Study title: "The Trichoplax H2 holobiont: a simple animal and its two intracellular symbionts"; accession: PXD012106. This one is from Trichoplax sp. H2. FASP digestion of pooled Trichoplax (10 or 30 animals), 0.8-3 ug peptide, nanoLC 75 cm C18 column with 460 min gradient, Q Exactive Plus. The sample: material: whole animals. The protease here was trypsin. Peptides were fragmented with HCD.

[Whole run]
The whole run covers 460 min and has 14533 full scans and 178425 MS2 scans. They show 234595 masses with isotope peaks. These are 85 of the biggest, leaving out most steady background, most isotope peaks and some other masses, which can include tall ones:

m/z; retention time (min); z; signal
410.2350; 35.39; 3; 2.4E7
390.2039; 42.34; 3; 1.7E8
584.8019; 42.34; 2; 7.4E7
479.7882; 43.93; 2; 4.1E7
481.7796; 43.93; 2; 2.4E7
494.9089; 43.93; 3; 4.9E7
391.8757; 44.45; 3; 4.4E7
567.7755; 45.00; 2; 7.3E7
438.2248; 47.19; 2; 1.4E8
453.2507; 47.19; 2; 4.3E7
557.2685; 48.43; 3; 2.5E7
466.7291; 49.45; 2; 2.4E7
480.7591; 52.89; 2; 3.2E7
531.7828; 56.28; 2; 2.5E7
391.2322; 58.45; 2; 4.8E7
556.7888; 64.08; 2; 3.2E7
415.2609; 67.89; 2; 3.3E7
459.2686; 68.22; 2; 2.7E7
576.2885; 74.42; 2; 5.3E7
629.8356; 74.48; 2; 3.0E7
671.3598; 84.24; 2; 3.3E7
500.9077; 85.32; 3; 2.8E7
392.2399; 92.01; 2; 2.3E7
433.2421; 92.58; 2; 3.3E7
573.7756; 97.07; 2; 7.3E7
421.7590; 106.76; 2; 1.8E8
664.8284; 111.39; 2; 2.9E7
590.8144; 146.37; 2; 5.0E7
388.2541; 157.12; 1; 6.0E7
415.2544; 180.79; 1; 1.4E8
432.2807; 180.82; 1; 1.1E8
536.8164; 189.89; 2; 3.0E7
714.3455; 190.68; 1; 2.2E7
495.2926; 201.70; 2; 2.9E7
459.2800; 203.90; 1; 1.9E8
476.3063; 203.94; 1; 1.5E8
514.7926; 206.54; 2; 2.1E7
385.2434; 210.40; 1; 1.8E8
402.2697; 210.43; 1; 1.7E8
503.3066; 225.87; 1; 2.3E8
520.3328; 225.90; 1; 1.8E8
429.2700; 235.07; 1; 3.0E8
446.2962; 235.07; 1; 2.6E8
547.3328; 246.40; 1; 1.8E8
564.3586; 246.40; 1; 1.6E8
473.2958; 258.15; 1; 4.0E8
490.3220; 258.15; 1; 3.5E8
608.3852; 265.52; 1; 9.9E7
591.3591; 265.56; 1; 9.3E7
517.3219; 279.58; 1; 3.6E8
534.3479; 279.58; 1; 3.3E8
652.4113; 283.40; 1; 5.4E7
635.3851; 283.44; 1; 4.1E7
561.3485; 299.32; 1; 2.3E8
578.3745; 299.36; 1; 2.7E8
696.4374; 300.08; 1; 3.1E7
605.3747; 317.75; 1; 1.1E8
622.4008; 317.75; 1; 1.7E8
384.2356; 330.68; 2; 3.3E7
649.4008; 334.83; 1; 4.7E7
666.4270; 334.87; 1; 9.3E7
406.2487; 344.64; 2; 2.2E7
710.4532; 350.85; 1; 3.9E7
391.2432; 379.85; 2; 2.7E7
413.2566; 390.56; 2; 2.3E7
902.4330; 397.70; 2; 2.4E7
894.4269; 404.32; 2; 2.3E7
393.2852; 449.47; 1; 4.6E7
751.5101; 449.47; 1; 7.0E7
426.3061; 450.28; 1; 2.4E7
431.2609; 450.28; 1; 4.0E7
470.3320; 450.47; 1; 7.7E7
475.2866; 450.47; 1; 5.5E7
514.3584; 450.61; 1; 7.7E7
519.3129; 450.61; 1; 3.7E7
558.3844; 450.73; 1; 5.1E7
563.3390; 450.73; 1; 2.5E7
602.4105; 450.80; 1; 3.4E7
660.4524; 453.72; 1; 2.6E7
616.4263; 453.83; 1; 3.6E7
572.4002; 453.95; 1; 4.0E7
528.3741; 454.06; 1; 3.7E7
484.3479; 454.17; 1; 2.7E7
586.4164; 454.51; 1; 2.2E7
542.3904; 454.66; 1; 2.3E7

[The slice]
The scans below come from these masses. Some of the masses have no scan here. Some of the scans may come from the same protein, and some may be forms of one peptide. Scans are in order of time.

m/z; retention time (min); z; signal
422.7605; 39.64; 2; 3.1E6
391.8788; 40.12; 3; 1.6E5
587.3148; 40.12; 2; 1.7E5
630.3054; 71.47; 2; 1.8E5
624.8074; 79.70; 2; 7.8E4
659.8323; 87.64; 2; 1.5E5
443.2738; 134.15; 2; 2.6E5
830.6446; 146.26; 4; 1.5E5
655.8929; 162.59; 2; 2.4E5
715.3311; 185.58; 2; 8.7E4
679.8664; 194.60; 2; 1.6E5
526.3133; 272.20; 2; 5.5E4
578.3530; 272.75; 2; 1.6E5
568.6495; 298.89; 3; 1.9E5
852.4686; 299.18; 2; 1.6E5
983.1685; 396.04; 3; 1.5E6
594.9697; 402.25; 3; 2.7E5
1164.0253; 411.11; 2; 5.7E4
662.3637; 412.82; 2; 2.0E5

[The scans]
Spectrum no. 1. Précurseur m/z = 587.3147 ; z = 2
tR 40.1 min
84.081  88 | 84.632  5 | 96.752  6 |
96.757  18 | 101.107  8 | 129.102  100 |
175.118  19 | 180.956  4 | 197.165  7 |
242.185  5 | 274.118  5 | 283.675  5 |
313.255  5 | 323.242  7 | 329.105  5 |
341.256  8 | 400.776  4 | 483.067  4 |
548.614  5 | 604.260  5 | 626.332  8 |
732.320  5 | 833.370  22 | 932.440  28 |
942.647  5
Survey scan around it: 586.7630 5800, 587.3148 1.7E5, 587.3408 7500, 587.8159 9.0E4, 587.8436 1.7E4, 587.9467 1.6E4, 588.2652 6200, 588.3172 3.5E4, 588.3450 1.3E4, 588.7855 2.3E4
Identified fragments: 175.118 [y1 +R], 604.260 [y5], 732.320 [y6 +Q], 833.370 [y7 +T], 932.440 [y8 +V], 242.185 [b2 +KL], 341.256 [b3 +V], 323.242 [b3-H2O], 101.107 [a1], 313.255 [a3], 84.081 [imm. K-NH3]
First choice: KLVTQAENDR
Certainty: 99%
Source protein: Centrosomal protein of 57 kDa (TRIADDRAFT_56621, B3RYN7, Trichoplax adhaerens)

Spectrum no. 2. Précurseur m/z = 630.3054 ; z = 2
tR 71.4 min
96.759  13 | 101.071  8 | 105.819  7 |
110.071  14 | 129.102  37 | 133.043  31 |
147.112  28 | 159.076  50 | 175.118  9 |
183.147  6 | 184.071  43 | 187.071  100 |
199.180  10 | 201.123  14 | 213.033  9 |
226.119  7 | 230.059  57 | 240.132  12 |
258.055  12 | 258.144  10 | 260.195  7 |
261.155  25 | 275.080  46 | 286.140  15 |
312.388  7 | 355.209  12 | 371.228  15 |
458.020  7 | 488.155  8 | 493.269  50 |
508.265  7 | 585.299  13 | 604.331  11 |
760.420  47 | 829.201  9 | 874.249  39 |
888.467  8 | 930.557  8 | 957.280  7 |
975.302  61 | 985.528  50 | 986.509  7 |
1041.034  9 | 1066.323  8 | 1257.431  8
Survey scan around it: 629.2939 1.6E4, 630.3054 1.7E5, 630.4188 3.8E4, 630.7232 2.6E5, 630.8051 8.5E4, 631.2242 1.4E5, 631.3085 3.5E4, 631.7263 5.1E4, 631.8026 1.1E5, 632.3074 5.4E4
Identified fragments: 147.112 [y1 +K], 261.155 [y3 +GG], 604.331 [y6 +TLE], 760.420 [y8 +GV], 888.467 [y9 +Q], 985.528 [y10 +P], 493.269 [y10++], 275.080 [b2 +C[+57.0215]N], 129.102 [y1-H2O], 258.055 [b2-NH3], 133.043 [a1], 240.132 [internal-GVT-H2O], 258.144 [internal-GVT], 371.228 [internal-GVTL], 101.071 [imm. Q]
First choice: C[+57.0215]NPQGVTLEGGK
Certainty: 99%
Source protein: Serine incorporator (TRIADDRAFT_36263, B3S205, Trichoplax adhaerens)

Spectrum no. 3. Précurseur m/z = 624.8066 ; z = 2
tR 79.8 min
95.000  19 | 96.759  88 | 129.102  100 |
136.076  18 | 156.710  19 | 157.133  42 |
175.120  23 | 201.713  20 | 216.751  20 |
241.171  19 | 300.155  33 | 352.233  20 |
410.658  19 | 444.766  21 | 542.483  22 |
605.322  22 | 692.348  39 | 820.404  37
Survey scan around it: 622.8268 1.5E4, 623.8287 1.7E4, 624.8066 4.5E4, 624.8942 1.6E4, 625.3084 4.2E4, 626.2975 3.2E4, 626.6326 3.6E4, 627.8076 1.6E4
Identified fragments: 175.120 [y1 +R], 605.322 [y5], 692.348 [y6 +S], 820.404 [y7 +Q], 300.155 [b3 +LAD], 157.133 [a2]
First choice: LADEQSLTESR
Certainty: 99%
Source protein: CEP152 CEP63 binding coiled coil domain-containing protein (TRIADDRAFT_55118, B3RU10, Trichoplax adhaerens)

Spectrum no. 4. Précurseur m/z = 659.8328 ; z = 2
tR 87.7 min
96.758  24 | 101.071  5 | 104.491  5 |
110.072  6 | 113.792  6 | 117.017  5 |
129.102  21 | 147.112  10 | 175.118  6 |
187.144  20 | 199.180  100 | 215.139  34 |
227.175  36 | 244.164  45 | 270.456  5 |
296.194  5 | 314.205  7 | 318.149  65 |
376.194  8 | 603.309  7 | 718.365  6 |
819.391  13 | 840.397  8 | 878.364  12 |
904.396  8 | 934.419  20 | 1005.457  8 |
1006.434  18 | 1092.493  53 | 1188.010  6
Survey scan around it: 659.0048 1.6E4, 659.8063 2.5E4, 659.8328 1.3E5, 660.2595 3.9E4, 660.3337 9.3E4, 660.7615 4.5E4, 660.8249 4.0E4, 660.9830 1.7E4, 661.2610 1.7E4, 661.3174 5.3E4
Identified fragments: 175.118 [y1 +R], 376.194 [y3 +SN], 819.391 [y8], 934.419 [y9 +D], 1005.457 [y10 +A], 1092.493 [y11 +S], 227.175 [b2 +IL], 314.205 [b3 +S], 296.194 [b3-H2O], 199.180 [a2]
First choice: ILSADGDATVSNR
Certainty: 99%
Source protein: Activator of Hsp90 ATPase AHSA1-like N-terminal domain-containing protein (TRIADDRAFT_59786, B3S6F4, Trichoplax adhaerens)

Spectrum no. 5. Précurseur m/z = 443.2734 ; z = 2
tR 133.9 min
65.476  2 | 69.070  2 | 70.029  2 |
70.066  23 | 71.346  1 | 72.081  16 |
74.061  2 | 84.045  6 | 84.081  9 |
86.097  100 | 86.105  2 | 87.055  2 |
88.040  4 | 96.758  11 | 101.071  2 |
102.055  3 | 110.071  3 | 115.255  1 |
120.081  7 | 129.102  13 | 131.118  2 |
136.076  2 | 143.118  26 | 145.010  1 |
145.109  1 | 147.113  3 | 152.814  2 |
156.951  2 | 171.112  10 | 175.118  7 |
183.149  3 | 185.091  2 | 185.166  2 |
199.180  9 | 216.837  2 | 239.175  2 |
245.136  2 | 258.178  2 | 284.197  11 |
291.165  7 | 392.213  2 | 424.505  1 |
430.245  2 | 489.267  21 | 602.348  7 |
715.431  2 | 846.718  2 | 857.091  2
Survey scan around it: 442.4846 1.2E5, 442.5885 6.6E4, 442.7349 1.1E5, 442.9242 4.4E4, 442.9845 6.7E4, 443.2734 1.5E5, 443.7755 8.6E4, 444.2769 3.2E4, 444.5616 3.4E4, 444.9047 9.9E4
Identified fragments: 147.113 [y1 +K], 291.165 [y3 +SG], 392.213 [y4 +T], 489.267 [y5 +P], 245.136 [y5++], 602.348 [y6 +L], 715.431 [y7 +I], 171.112 [b2 +GL], 284.197 [b3 +I], 129.102 [y1-H2O], 143.118 [a2], 70.066 [imm. P], 74.061 [imm. T], 84.081 [imm. K-NH3], 86.097 [imm. L/I]
First choice: GLILPTSGK
Certainty: 99%
Source protein: Activator of Hsp90 ATPase AHSA1-like N-terminal domain-containing protein (TRIADDRAFT_59786, B3S6F4, Trichoplax adhaerens)

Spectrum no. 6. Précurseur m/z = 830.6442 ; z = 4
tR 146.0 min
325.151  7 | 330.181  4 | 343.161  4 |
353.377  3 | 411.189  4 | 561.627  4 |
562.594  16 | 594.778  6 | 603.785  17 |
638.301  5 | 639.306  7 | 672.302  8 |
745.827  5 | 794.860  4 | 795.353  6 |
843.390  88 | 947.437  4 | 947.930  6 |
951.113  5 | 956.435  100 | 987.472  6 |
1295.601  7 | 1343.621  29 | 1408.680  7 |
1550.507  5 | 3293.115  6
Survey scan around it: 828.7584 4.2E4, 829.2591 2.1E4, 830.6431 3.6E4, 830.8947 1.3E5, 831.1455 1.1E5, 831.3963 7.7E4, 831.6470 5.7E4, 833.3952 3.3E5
Identified fragments: 987.472 [y9], 1343.621 [y13], 672.302 [y13++], 794.860 [y16++ +SSA], 843.390 [y17++ +P], 562.594 [y17+++], 956.435 [y19++ +PE], 1295.601 [b12], 1408.680 [b13 +I], 947.437 [y19-H2O++], 947.930 [y19-NH3++], 330.181 [b3-H2O], 603.785 [b11-H2O++], 639.306 [b12-H2O++], 343.161 [internal-PSSA], 411.189 [internal-PEPS]
First choice: FSLSSNKEETTAIPEPSSAPSGDEESGRPGQK
Certainty: 60%
Source protein: Serine incorporator (TRIADDRAFT_36263, B3S205, Trichoplax adhaerens), if the peptide is right

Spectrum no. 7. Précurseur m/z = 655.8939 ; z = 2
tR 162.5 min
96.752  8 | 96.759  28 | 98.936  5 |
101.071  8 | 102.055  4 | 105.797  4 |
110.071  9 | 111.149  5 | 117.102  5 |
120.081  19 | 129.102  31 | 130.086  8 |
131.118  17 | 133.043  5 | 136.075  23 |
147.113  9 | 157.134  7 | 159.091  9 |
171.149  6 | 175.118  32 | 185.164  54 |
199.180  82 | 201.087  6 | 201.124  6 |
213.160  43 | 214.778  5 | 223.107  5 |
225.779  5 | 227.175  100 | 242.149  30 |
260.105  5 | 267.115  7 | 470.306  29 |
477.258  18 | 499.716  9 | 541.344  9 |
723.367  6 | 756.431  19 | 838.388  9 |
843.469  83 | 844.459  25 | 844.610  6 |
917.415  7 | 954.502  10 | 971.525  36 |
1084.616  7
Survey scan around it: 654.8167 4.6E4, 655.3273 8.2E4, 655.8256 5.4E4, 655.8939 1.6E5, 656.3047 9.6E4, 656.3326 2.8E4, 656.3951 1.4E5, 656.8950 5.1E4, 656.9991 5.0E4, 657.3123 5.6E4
Identified fragments: 175.118 [y1 +R], 470.306 [y4 +PVV], 541.344 [y5 +A], 756.431 [y7 +NT], 843.469 [y8 +S], 971.525 [y9 +Q], 1084.616 [y10 +L], 227.175 [b2 +IL], 954.502 [y9-NH3], 477.258 [y9-H2O++], 199.180 [a2], 242.149 [internal-LQ], 101.071 [imm. Q]
First choice: ILLQSNTAPVVR
Certainty: 99%
Source protein: Centrosomal protein of 57 kDa (TRIADDRAFT_56621, B3RYN7, Trichoplax adhaerens)

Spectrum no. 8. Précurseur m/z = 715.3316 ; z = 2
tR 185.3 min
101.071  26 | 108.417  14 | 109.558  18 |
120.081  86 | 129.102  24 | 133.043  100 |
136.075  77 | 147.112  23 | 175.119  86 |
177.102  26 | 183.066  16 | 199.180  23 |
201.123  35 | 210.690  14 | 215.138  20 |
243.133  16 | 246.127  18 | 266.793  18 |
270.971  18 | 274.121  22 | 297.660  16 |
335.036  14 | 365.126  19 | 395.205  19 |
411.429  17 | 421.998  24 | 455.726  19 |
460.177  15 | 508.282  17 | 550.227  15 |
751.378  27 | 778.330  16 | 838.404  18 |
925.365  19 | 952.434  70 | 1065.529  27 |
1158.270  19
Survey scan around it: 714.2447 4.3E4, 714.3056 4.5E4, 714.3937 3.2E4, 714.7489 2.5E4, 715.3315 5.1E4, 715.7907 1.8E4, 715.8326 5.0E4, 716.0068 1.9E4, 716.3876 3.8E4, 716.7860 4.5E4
Identified fragments: 175.119 [y1 +R], 395.205 [y3 +GY], 508.282 [y4 +I], 838.404 [y7 +DNT], 1065.529 [y9 +LN], 365.126 [b3 +GFC[+57.0215]], 177.102 [a2], 215.138 [internal-TI], 246.127 [internal-C[+57.0215]L-CO], 274.121 [internal-C[+57.0215]L], 120.081 [imm. F], 133.043 [imm. C(cam)], 136.075 [imm. Y]
First choice: GFC[+57.0215]LNDNTIGYR
Certainty: 99%
Source protein: EGF-like domain-containing protein (TRIADDRAFT_33810, B3SDB5, Trichoplax adhaerens)

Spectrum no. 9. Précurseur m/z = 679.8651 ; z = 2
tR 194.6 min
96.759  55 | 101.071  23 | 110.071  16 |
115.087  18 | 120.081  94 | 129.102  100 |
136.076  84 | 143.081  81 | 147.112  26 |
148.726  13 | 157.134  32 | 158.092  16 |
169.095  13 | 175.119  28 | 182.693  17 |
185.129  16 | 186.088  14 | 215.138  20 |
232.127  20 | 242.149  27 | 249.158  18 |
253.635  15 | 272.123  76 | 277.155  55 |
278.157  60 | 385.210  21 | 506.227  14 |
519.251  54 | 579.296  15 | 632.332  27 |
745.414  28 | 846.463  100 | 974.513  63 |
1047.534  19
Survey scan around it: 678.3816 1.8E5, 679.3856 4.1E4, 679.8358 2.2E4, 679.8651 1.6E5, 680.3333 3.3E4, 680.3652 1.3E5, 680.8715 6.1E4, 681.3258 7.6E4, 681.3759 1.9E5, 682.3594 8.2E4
Identified fragments: 175.119 [y1 +R], 519.251 [y4 +ETN], 632.332 [y5 +L], 745.414 [y6 +L], 846.463 [y7 +T], 974.513 [y8 +Q], 143.081 [b2 +AA], 272.123 [b3 +E], 385.210 [b4 +L], 158.092 [y1-NH3], 115.087 [a2], 215.138 [internal-TL], 242.149 [internal-LQ], 101.071 [imm. Q]
First choice: AAELQTLLETNR
Certainty: 99%
Source protein: Centrosomal protein of 57 kDa (TRIADDRAFT_56621, B3RYN7, Trichoplax adhaerens)

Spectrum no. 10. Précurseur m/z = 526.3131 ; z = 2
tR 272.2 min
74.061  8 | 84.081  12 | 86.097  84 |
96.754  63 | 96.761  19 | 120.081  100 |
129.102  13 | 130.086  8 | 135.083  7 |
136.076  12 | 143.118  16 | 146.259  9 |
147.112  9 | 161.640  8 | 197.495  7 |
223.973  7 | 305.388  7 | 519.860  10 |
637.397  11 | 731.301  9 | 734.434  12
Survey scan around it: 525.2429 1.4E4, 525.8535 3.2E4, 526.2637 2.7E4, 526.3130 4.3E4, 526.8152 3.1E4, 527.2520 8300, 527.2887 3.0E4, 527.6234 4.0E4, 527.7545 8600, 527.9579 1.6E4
Identified fragments: nothing assigned
First choice: no reliable match

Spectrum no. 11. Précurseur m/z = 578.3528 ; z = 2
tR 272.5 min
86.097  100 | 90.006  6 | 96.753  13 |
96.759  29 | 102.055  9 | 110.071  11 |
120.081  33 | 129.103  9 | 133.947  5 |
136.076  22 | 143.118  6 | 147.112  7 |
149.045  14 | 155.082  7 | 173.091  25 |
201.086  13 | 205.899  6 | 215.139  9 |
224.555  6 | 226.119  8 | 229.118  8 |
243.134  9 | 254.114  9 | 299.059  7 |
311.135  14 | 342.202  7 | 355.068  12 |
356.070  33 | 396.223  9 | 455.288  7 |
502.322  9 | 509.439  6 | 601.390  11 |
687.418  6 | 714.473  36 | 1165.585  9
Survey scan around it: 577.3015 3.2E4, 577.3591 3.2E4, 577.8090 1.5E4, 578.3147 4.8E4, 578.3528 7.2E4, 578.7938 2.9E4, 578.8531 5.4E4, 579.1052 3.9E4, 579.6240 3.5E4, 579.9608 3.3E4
Identified fragments: 147.112 [y1 +K], 502.322 [y4 +ELI], 601.390 [y5 +V], 714.473 [y6 +I], 201.086 [b2 +EA], 129.103 [y1-H2O], 254.114 [b3-H2O], 311.135 [b4-H2O], 102.055 [a1], 173.091 [a2], 215.139 [internal-EL-CO], 229.118 [internal-VE], 243.134 [internal-EL], 342.202 [internal-IVE], 455.288 [internal-IIVE], 86.097 [imm. L/I]
First choice: EAAGIIVELIK
Certainty: 99%
Source protein: RuvB-like helicase (TRIADDRAFT_50758, B3S640, Trichoplax adhaerens)

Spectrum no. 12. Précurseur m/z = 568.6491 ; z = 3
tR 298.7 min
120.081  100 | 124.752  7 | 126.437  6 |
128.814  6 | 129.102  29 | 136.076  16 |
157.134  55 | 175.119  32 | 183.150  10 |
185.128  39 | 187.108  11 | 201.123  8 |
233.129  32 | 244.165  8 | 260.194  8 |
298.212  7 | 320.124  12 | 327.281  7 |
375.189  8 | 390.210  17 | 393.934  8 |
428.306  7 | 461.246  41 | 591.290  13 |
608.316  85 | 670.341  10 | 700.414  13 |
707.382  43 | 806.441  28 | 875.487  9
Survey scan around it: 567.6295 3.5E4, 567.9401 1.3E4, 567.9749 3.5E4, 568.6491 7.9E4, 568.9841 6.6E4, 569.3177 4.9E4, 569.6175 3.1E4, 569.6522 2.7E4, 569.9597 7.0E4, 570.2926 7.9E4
Identified fragments: 175.119 [y1 +R], 390.210 [y3 +TN], 461.246 [y4 +A], 608.316 [y5 +F], 707.382 [y6 +V], 185.128 [b2 +AL], 591.290 [y5-NH3], 670.341 [b7-H2O], 157.134 [a2], 201.123 [internal-SL], 375.189 [internal-SSLS], 120.081 [imm. F]
First choice: ALESSLSPIVVFATNR
Certainty: 90%
Source protein: RuvB-like helicase (TRIADDRAFT_50758, B3S640, Trichoplax adhaerens)

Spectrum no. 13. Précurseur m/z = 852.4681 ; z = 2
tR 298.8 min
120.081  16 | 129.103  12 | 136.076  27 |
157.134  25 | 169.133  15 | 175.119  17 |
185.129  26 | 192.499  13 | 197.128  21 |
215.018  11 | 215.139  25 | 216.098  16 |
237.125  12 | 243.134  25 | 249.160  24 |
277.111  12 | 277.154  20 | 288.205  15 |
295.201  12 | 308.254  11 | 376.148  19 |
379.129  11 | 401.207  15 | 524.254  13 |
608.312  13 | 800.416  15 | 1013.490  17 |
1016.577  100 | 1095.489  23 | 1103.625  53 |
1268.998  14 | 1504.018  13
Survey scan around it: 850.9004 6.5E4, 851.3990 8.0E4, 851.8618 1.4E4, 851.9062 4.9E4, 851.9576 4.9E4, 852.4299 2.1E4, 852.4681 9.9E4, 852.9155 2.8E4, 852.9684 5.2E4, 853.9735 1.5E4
The same neutral mass as scan 12, at another charge and at about the same time. Recurring here: scan 12's b2, y1 and y5.
Identified fragments: 175.119 [y1 +R], 608.312 [y5], 1016.577 [y9], 1103.625 [y10 +S], 185.129 [b2 +AL], 401.207 [b4 +ES], 157.134 [a2], 120.081 [imm. F]
First choice: ALESSLSPIVVFATNR
Certainty: 90%
Source protein: RuvB-like helicase (TRIADDRAFT_50758, B3S640, Trichoplax adhaerens)

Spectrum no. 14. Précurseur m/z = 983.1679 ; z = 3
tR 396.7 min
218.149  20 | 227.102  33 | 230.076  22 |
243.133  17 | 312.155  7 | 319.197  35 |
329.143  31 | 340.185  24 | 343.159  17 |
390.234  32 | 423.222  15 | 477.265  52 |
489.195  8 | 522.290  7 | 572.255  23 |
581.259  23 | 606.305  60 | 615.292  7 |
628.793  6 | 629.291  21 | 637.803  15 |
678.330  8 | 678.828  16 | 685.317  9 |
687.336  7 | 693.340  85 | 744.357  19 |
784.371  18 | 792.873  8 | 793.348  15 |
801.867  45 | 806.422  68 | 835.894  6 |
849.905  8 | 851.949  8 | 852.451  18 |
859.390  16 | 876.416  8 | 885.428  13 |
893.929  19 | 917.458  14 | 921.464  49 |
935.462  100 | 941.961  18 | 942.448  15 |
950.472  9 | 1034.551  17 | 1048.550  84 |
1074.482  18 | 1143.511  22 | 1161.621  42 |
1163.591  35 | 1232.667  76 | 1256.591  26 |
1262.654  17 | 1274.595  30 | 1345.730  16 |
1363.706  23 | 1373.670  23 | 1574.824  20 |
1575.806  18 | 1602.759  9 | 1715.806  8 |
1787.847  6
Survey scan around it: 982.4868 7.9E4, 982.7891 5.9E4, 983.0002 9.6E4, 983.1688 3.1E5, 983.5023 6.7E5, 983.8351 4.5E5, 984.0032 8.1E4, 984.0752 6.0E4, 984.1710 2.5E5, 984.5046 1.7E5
Identified fragments: 218.149 [y2 +AK], 319.197 [y3 +T], 390.234 [y4 +A], 477.265 [y5 +S], 606.305 [y6 +E], 693.340 [y7 +S], 806.422 [y8 +L], 935.462 [y9 +E], 1048.550 [y10 +L], 1161.621 [y11 +L], 1232.667 [y12 +A], 1574.824 [y15 +NDI], 1074.482 [b10], 581.259 [b11++ +S], 1274.595 [b12 +L], 637.803 [b12++], 1373.670 [b13 +V], 687.336 [b13++], 744.357 [b14++ +N], 801.867 [b15++ +D], 1715.806 [b16 +I], 893.929 [b17++ +A], 950.472 [b18++ +L], 917.458 [y9-H2O], 1143.511 [b11-H2O], 572.255 [b11-H2O++], 1256.591 [b12-H2O], 628.793 [b12-H2O++], 629.291 [b12-NH3++], 678.330 [b13-H2O++], 678.828 [b13-NH3++], 792.873 [b15-H2O++], 793.348 [b15-NH3++], 849.905 [b16-NH3++], 885.428 [b17-NH3++], 941.961 [b18-NH3++], 230.076 [internal-ND], 243.133 [internal-LE], 329.143 [internal-VND], 343.159 [internal-NDI]
First choice: SIVHSAYDSNSLVNDIALLELSESATAK
Certainty: 99%
Source protein: Peptidase S1 domain-containing protein (TRIADDRAFT_20634, B3RP99, Trichoplax adhaerens)

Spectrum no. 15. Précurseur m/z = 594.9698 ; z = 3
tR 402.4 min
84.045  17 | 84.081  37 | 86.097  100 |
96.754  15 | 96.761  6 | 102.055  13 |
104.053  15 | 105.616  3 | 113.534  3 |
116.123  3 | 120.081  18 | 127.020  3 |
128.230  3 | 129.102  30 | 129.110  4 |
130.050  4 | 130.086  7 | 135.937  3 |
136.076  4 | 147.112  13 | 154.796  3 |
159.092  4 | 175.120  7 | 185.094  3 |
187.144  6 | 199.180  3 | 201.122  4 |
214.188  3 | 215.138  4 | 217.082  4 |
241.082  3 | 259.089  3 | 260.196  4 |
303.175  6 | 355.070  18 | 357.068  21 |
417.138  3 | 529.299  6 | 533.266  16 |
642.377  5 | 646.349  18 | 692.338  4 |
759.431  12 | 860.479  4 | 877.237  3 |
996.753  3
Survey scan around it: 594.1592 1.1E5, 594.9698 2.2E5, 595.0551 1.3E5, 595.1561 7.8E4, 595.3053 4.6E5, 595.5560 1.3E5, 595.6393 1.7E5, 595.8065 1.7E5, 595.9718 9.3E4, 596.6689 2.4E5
Identified fragments: 175.120 [y1 +R], 303.175 [y2 +Q], 533.266 [y4 +TE], 646.349 [y5 +I], 759.431 [y6 +L], 860.479 [y7 +T], 185.094 [b2-H2O], 187.144 [internal-TL-CO], 215.138 [internal-TL], 84.045 [imm. E-H2O], 86.097 [imm. L/I], 102.055 [imm. E], 104.053 [imm. M], 120.081 [imm. F]
First choice: TTAEELFMTLITEQR
Certainty: 90%
Source protein: Activator of Hsp90 ATPase AHSA1-like N-terminal domain-containing protein (TRIADDRAFT_59786, B3S6F4, Trichoplax adhaerens)

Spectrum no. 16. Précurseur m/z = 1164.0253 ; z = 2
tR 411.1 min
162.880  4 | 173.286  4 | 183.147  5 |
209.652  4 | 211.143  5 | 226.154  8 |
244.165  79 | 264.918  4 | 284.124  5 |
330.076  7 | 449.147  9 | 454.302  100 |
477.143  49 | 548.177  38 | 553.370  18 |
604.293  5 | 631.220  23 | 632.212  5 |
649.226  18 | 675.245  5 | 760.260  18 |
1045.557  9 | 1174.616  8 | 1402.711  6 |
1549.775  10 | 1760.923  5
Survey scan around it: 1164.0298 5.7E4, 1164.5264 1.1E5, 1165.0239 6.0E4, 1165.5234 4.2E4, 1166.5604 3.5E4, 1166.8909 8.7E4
Identified fragments: 244.165 [y2 +PK], 454.302 [y4 +PL], 553.370 [y5 +V], 1045.557 [y9], 1402.711 [y12 +DLE], 1549.775 [y13 +F], 330.076 [b3 +C[+39.9949]DA], 477.143 [b4 +F], 548.177 [b5 +A], 649.226 [b6 +T], 226.154 [y2-H2O], 631.220 [b6-H2O], 760.260 [b7-H2O], 449.147 [a4], 183.147 [internal-PL-CO], 211.143 [internal-PL]
First choice: C[+39.9949]DAFATEFDLEAEEYVPLPK
Certainty: 70%
Source protein: RuvB-like helicase (TRIADDRAFT_50758, B3S640, Trichoplax adhaerens), if the peptide is right

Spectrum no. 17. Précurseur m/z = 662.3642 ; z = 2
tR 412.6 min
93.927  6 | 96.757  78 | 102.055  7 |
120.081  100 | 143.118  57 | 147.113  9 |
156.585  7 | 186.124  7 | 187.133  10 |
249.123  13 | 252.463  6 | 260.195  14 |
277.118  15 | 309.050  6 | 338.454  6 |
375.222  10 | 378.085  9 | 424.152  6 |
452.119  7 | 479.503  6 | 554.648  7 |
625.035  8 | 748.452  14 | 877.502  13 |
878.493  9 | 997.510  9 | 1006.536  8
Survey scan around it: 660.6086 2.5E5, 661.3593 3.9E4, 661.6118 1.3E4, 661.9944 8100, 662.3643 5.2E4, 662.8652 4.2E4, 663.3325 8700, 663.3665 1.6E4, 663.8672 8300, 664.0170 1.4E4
Identified fragments: 147.113 [y1 +K], 260.195 [y2 +L], 375.222 [y3 +D], 748.452 [y6 +LFL], 877.502 [y7 +E], 1006.536 [y8 +E], 143.118 [a2], 249.123 [internal-FE-CO], 277.118 [internal-FE], 102.055 [imm. E], 120.081 [imm. F]
First choice: GIFEELFLDLK
Certainty: 99%
Source protein: Activator of Hsp90 ATPase AHSA1-like N-terminal domain-containing protein (TRIADDRAFT_59786, B3S6F4, Trichoplax adhaerens)

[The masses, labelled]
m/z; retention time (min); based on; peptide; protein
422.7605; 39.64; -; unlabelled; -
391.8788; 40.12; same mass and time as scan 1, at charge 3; KLVTQAENDR; Centrosomal protein of 57 kDa (B3RYN7)
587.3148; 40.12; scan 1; KLVTQAENDR; Centrosomal protein of 57 kDa (B3RYN7)
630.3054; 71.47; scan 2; C[+57.0215]NPQGVTLEGGK; Serine incorporator (B3S205)
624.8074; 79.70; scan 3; LADEQSLTESR; CEP152 CEP63 binding coiled coil domain-containing protein (B3RU10)
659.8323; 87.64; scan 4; ILSADGDATVSNR; Activator of Hsp90 ATPase AHSA1-like N-terminal domain-containing protein (B3S6F4)
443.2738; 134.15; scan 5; GLILPTSGK; Activator of Hsp90 ATPase AHSA1-like N-terminal domain-containing protein (B3S6F4)
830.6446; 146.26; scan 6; FSLSSNKEETTAIPEPSSAPSGDEESGRPGQK (uncertain); Serine incorporator (B3S205), if the peptide is right
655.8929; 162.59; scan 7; ILLQSNTAPVVR; Centrosomal protein of 57 kDa (B3RYN7)
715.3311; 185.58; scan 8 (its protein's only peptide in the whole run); GFC[+57.0215]LNDNTIGYR; EGF-like domain-containing protein (B3SDB5) (rests on one peptide)
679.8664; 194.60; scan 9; AAELQTLLETNR; Centrosomal protein of 57 kDa (B3RYN7)
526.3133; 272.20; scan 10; unlabelled; -
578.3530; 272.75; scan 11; EAAGIIVELIK; RuvB-like helicase (B3S640)
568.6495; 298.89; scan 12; ALESSLSPIVVFATNR; RuvB-like helicase (B3S640)
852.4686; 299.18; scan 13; ALESSLSPIVVFATNR; RuvB-like helicase (B3S640)
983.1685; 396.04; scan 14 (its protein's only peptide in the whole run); SIVHSAYDSNSLVNDIALLELSESATAK; Peptidase S1 domain-containing protein (B3RP99) (rests on one peptide)
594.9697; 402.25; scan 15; TTAEELFMTLITEQR; Activator of Hsp90 ATPase AHSA1-like N-terminal domain-containing protein (B3S6F4)
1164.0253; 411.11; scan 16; C[+39.9949]DAFATEFDLEAEEYVPLPK (uncertain); RuvB-like helicase (B3S640), if the peptide is right
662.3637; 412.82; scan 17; GIFEELFLDLK; Activator of Hsp90 ATPase AHSA1-like N-terminal domain-containing protein (B3S6F4)

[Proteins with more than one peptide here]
- Scans 1, 7 and 9: 3 peptides of Centrosomal protein of 57 kDa (TRIADDRAFT_56621, B3RYN7, Trichoplax adhaerens). These scans cover residues 146-155 and 226-249 of its 469 residues.
- Scans 4, 5, 15 and 17: 4 peptides of Activator of Hsp90 ATPase AHSA1-like N-terminal domain-containing protein (TRIADDRAFT_59786, B3S6F4, Trichoplax adhaerens). These scans cover residues 38-48, 61-73, 164-172 and 228-242 of its 349 residues.
- Scans 11, 12 and 13: 2 peptides of RuvB-like helicase (TRIADDRAFT_50758, B3S640, Trichoplax adhaerens). These scans cover residues 47-57 and 318-333 of its 456 residues. Scan 16 may belong here too.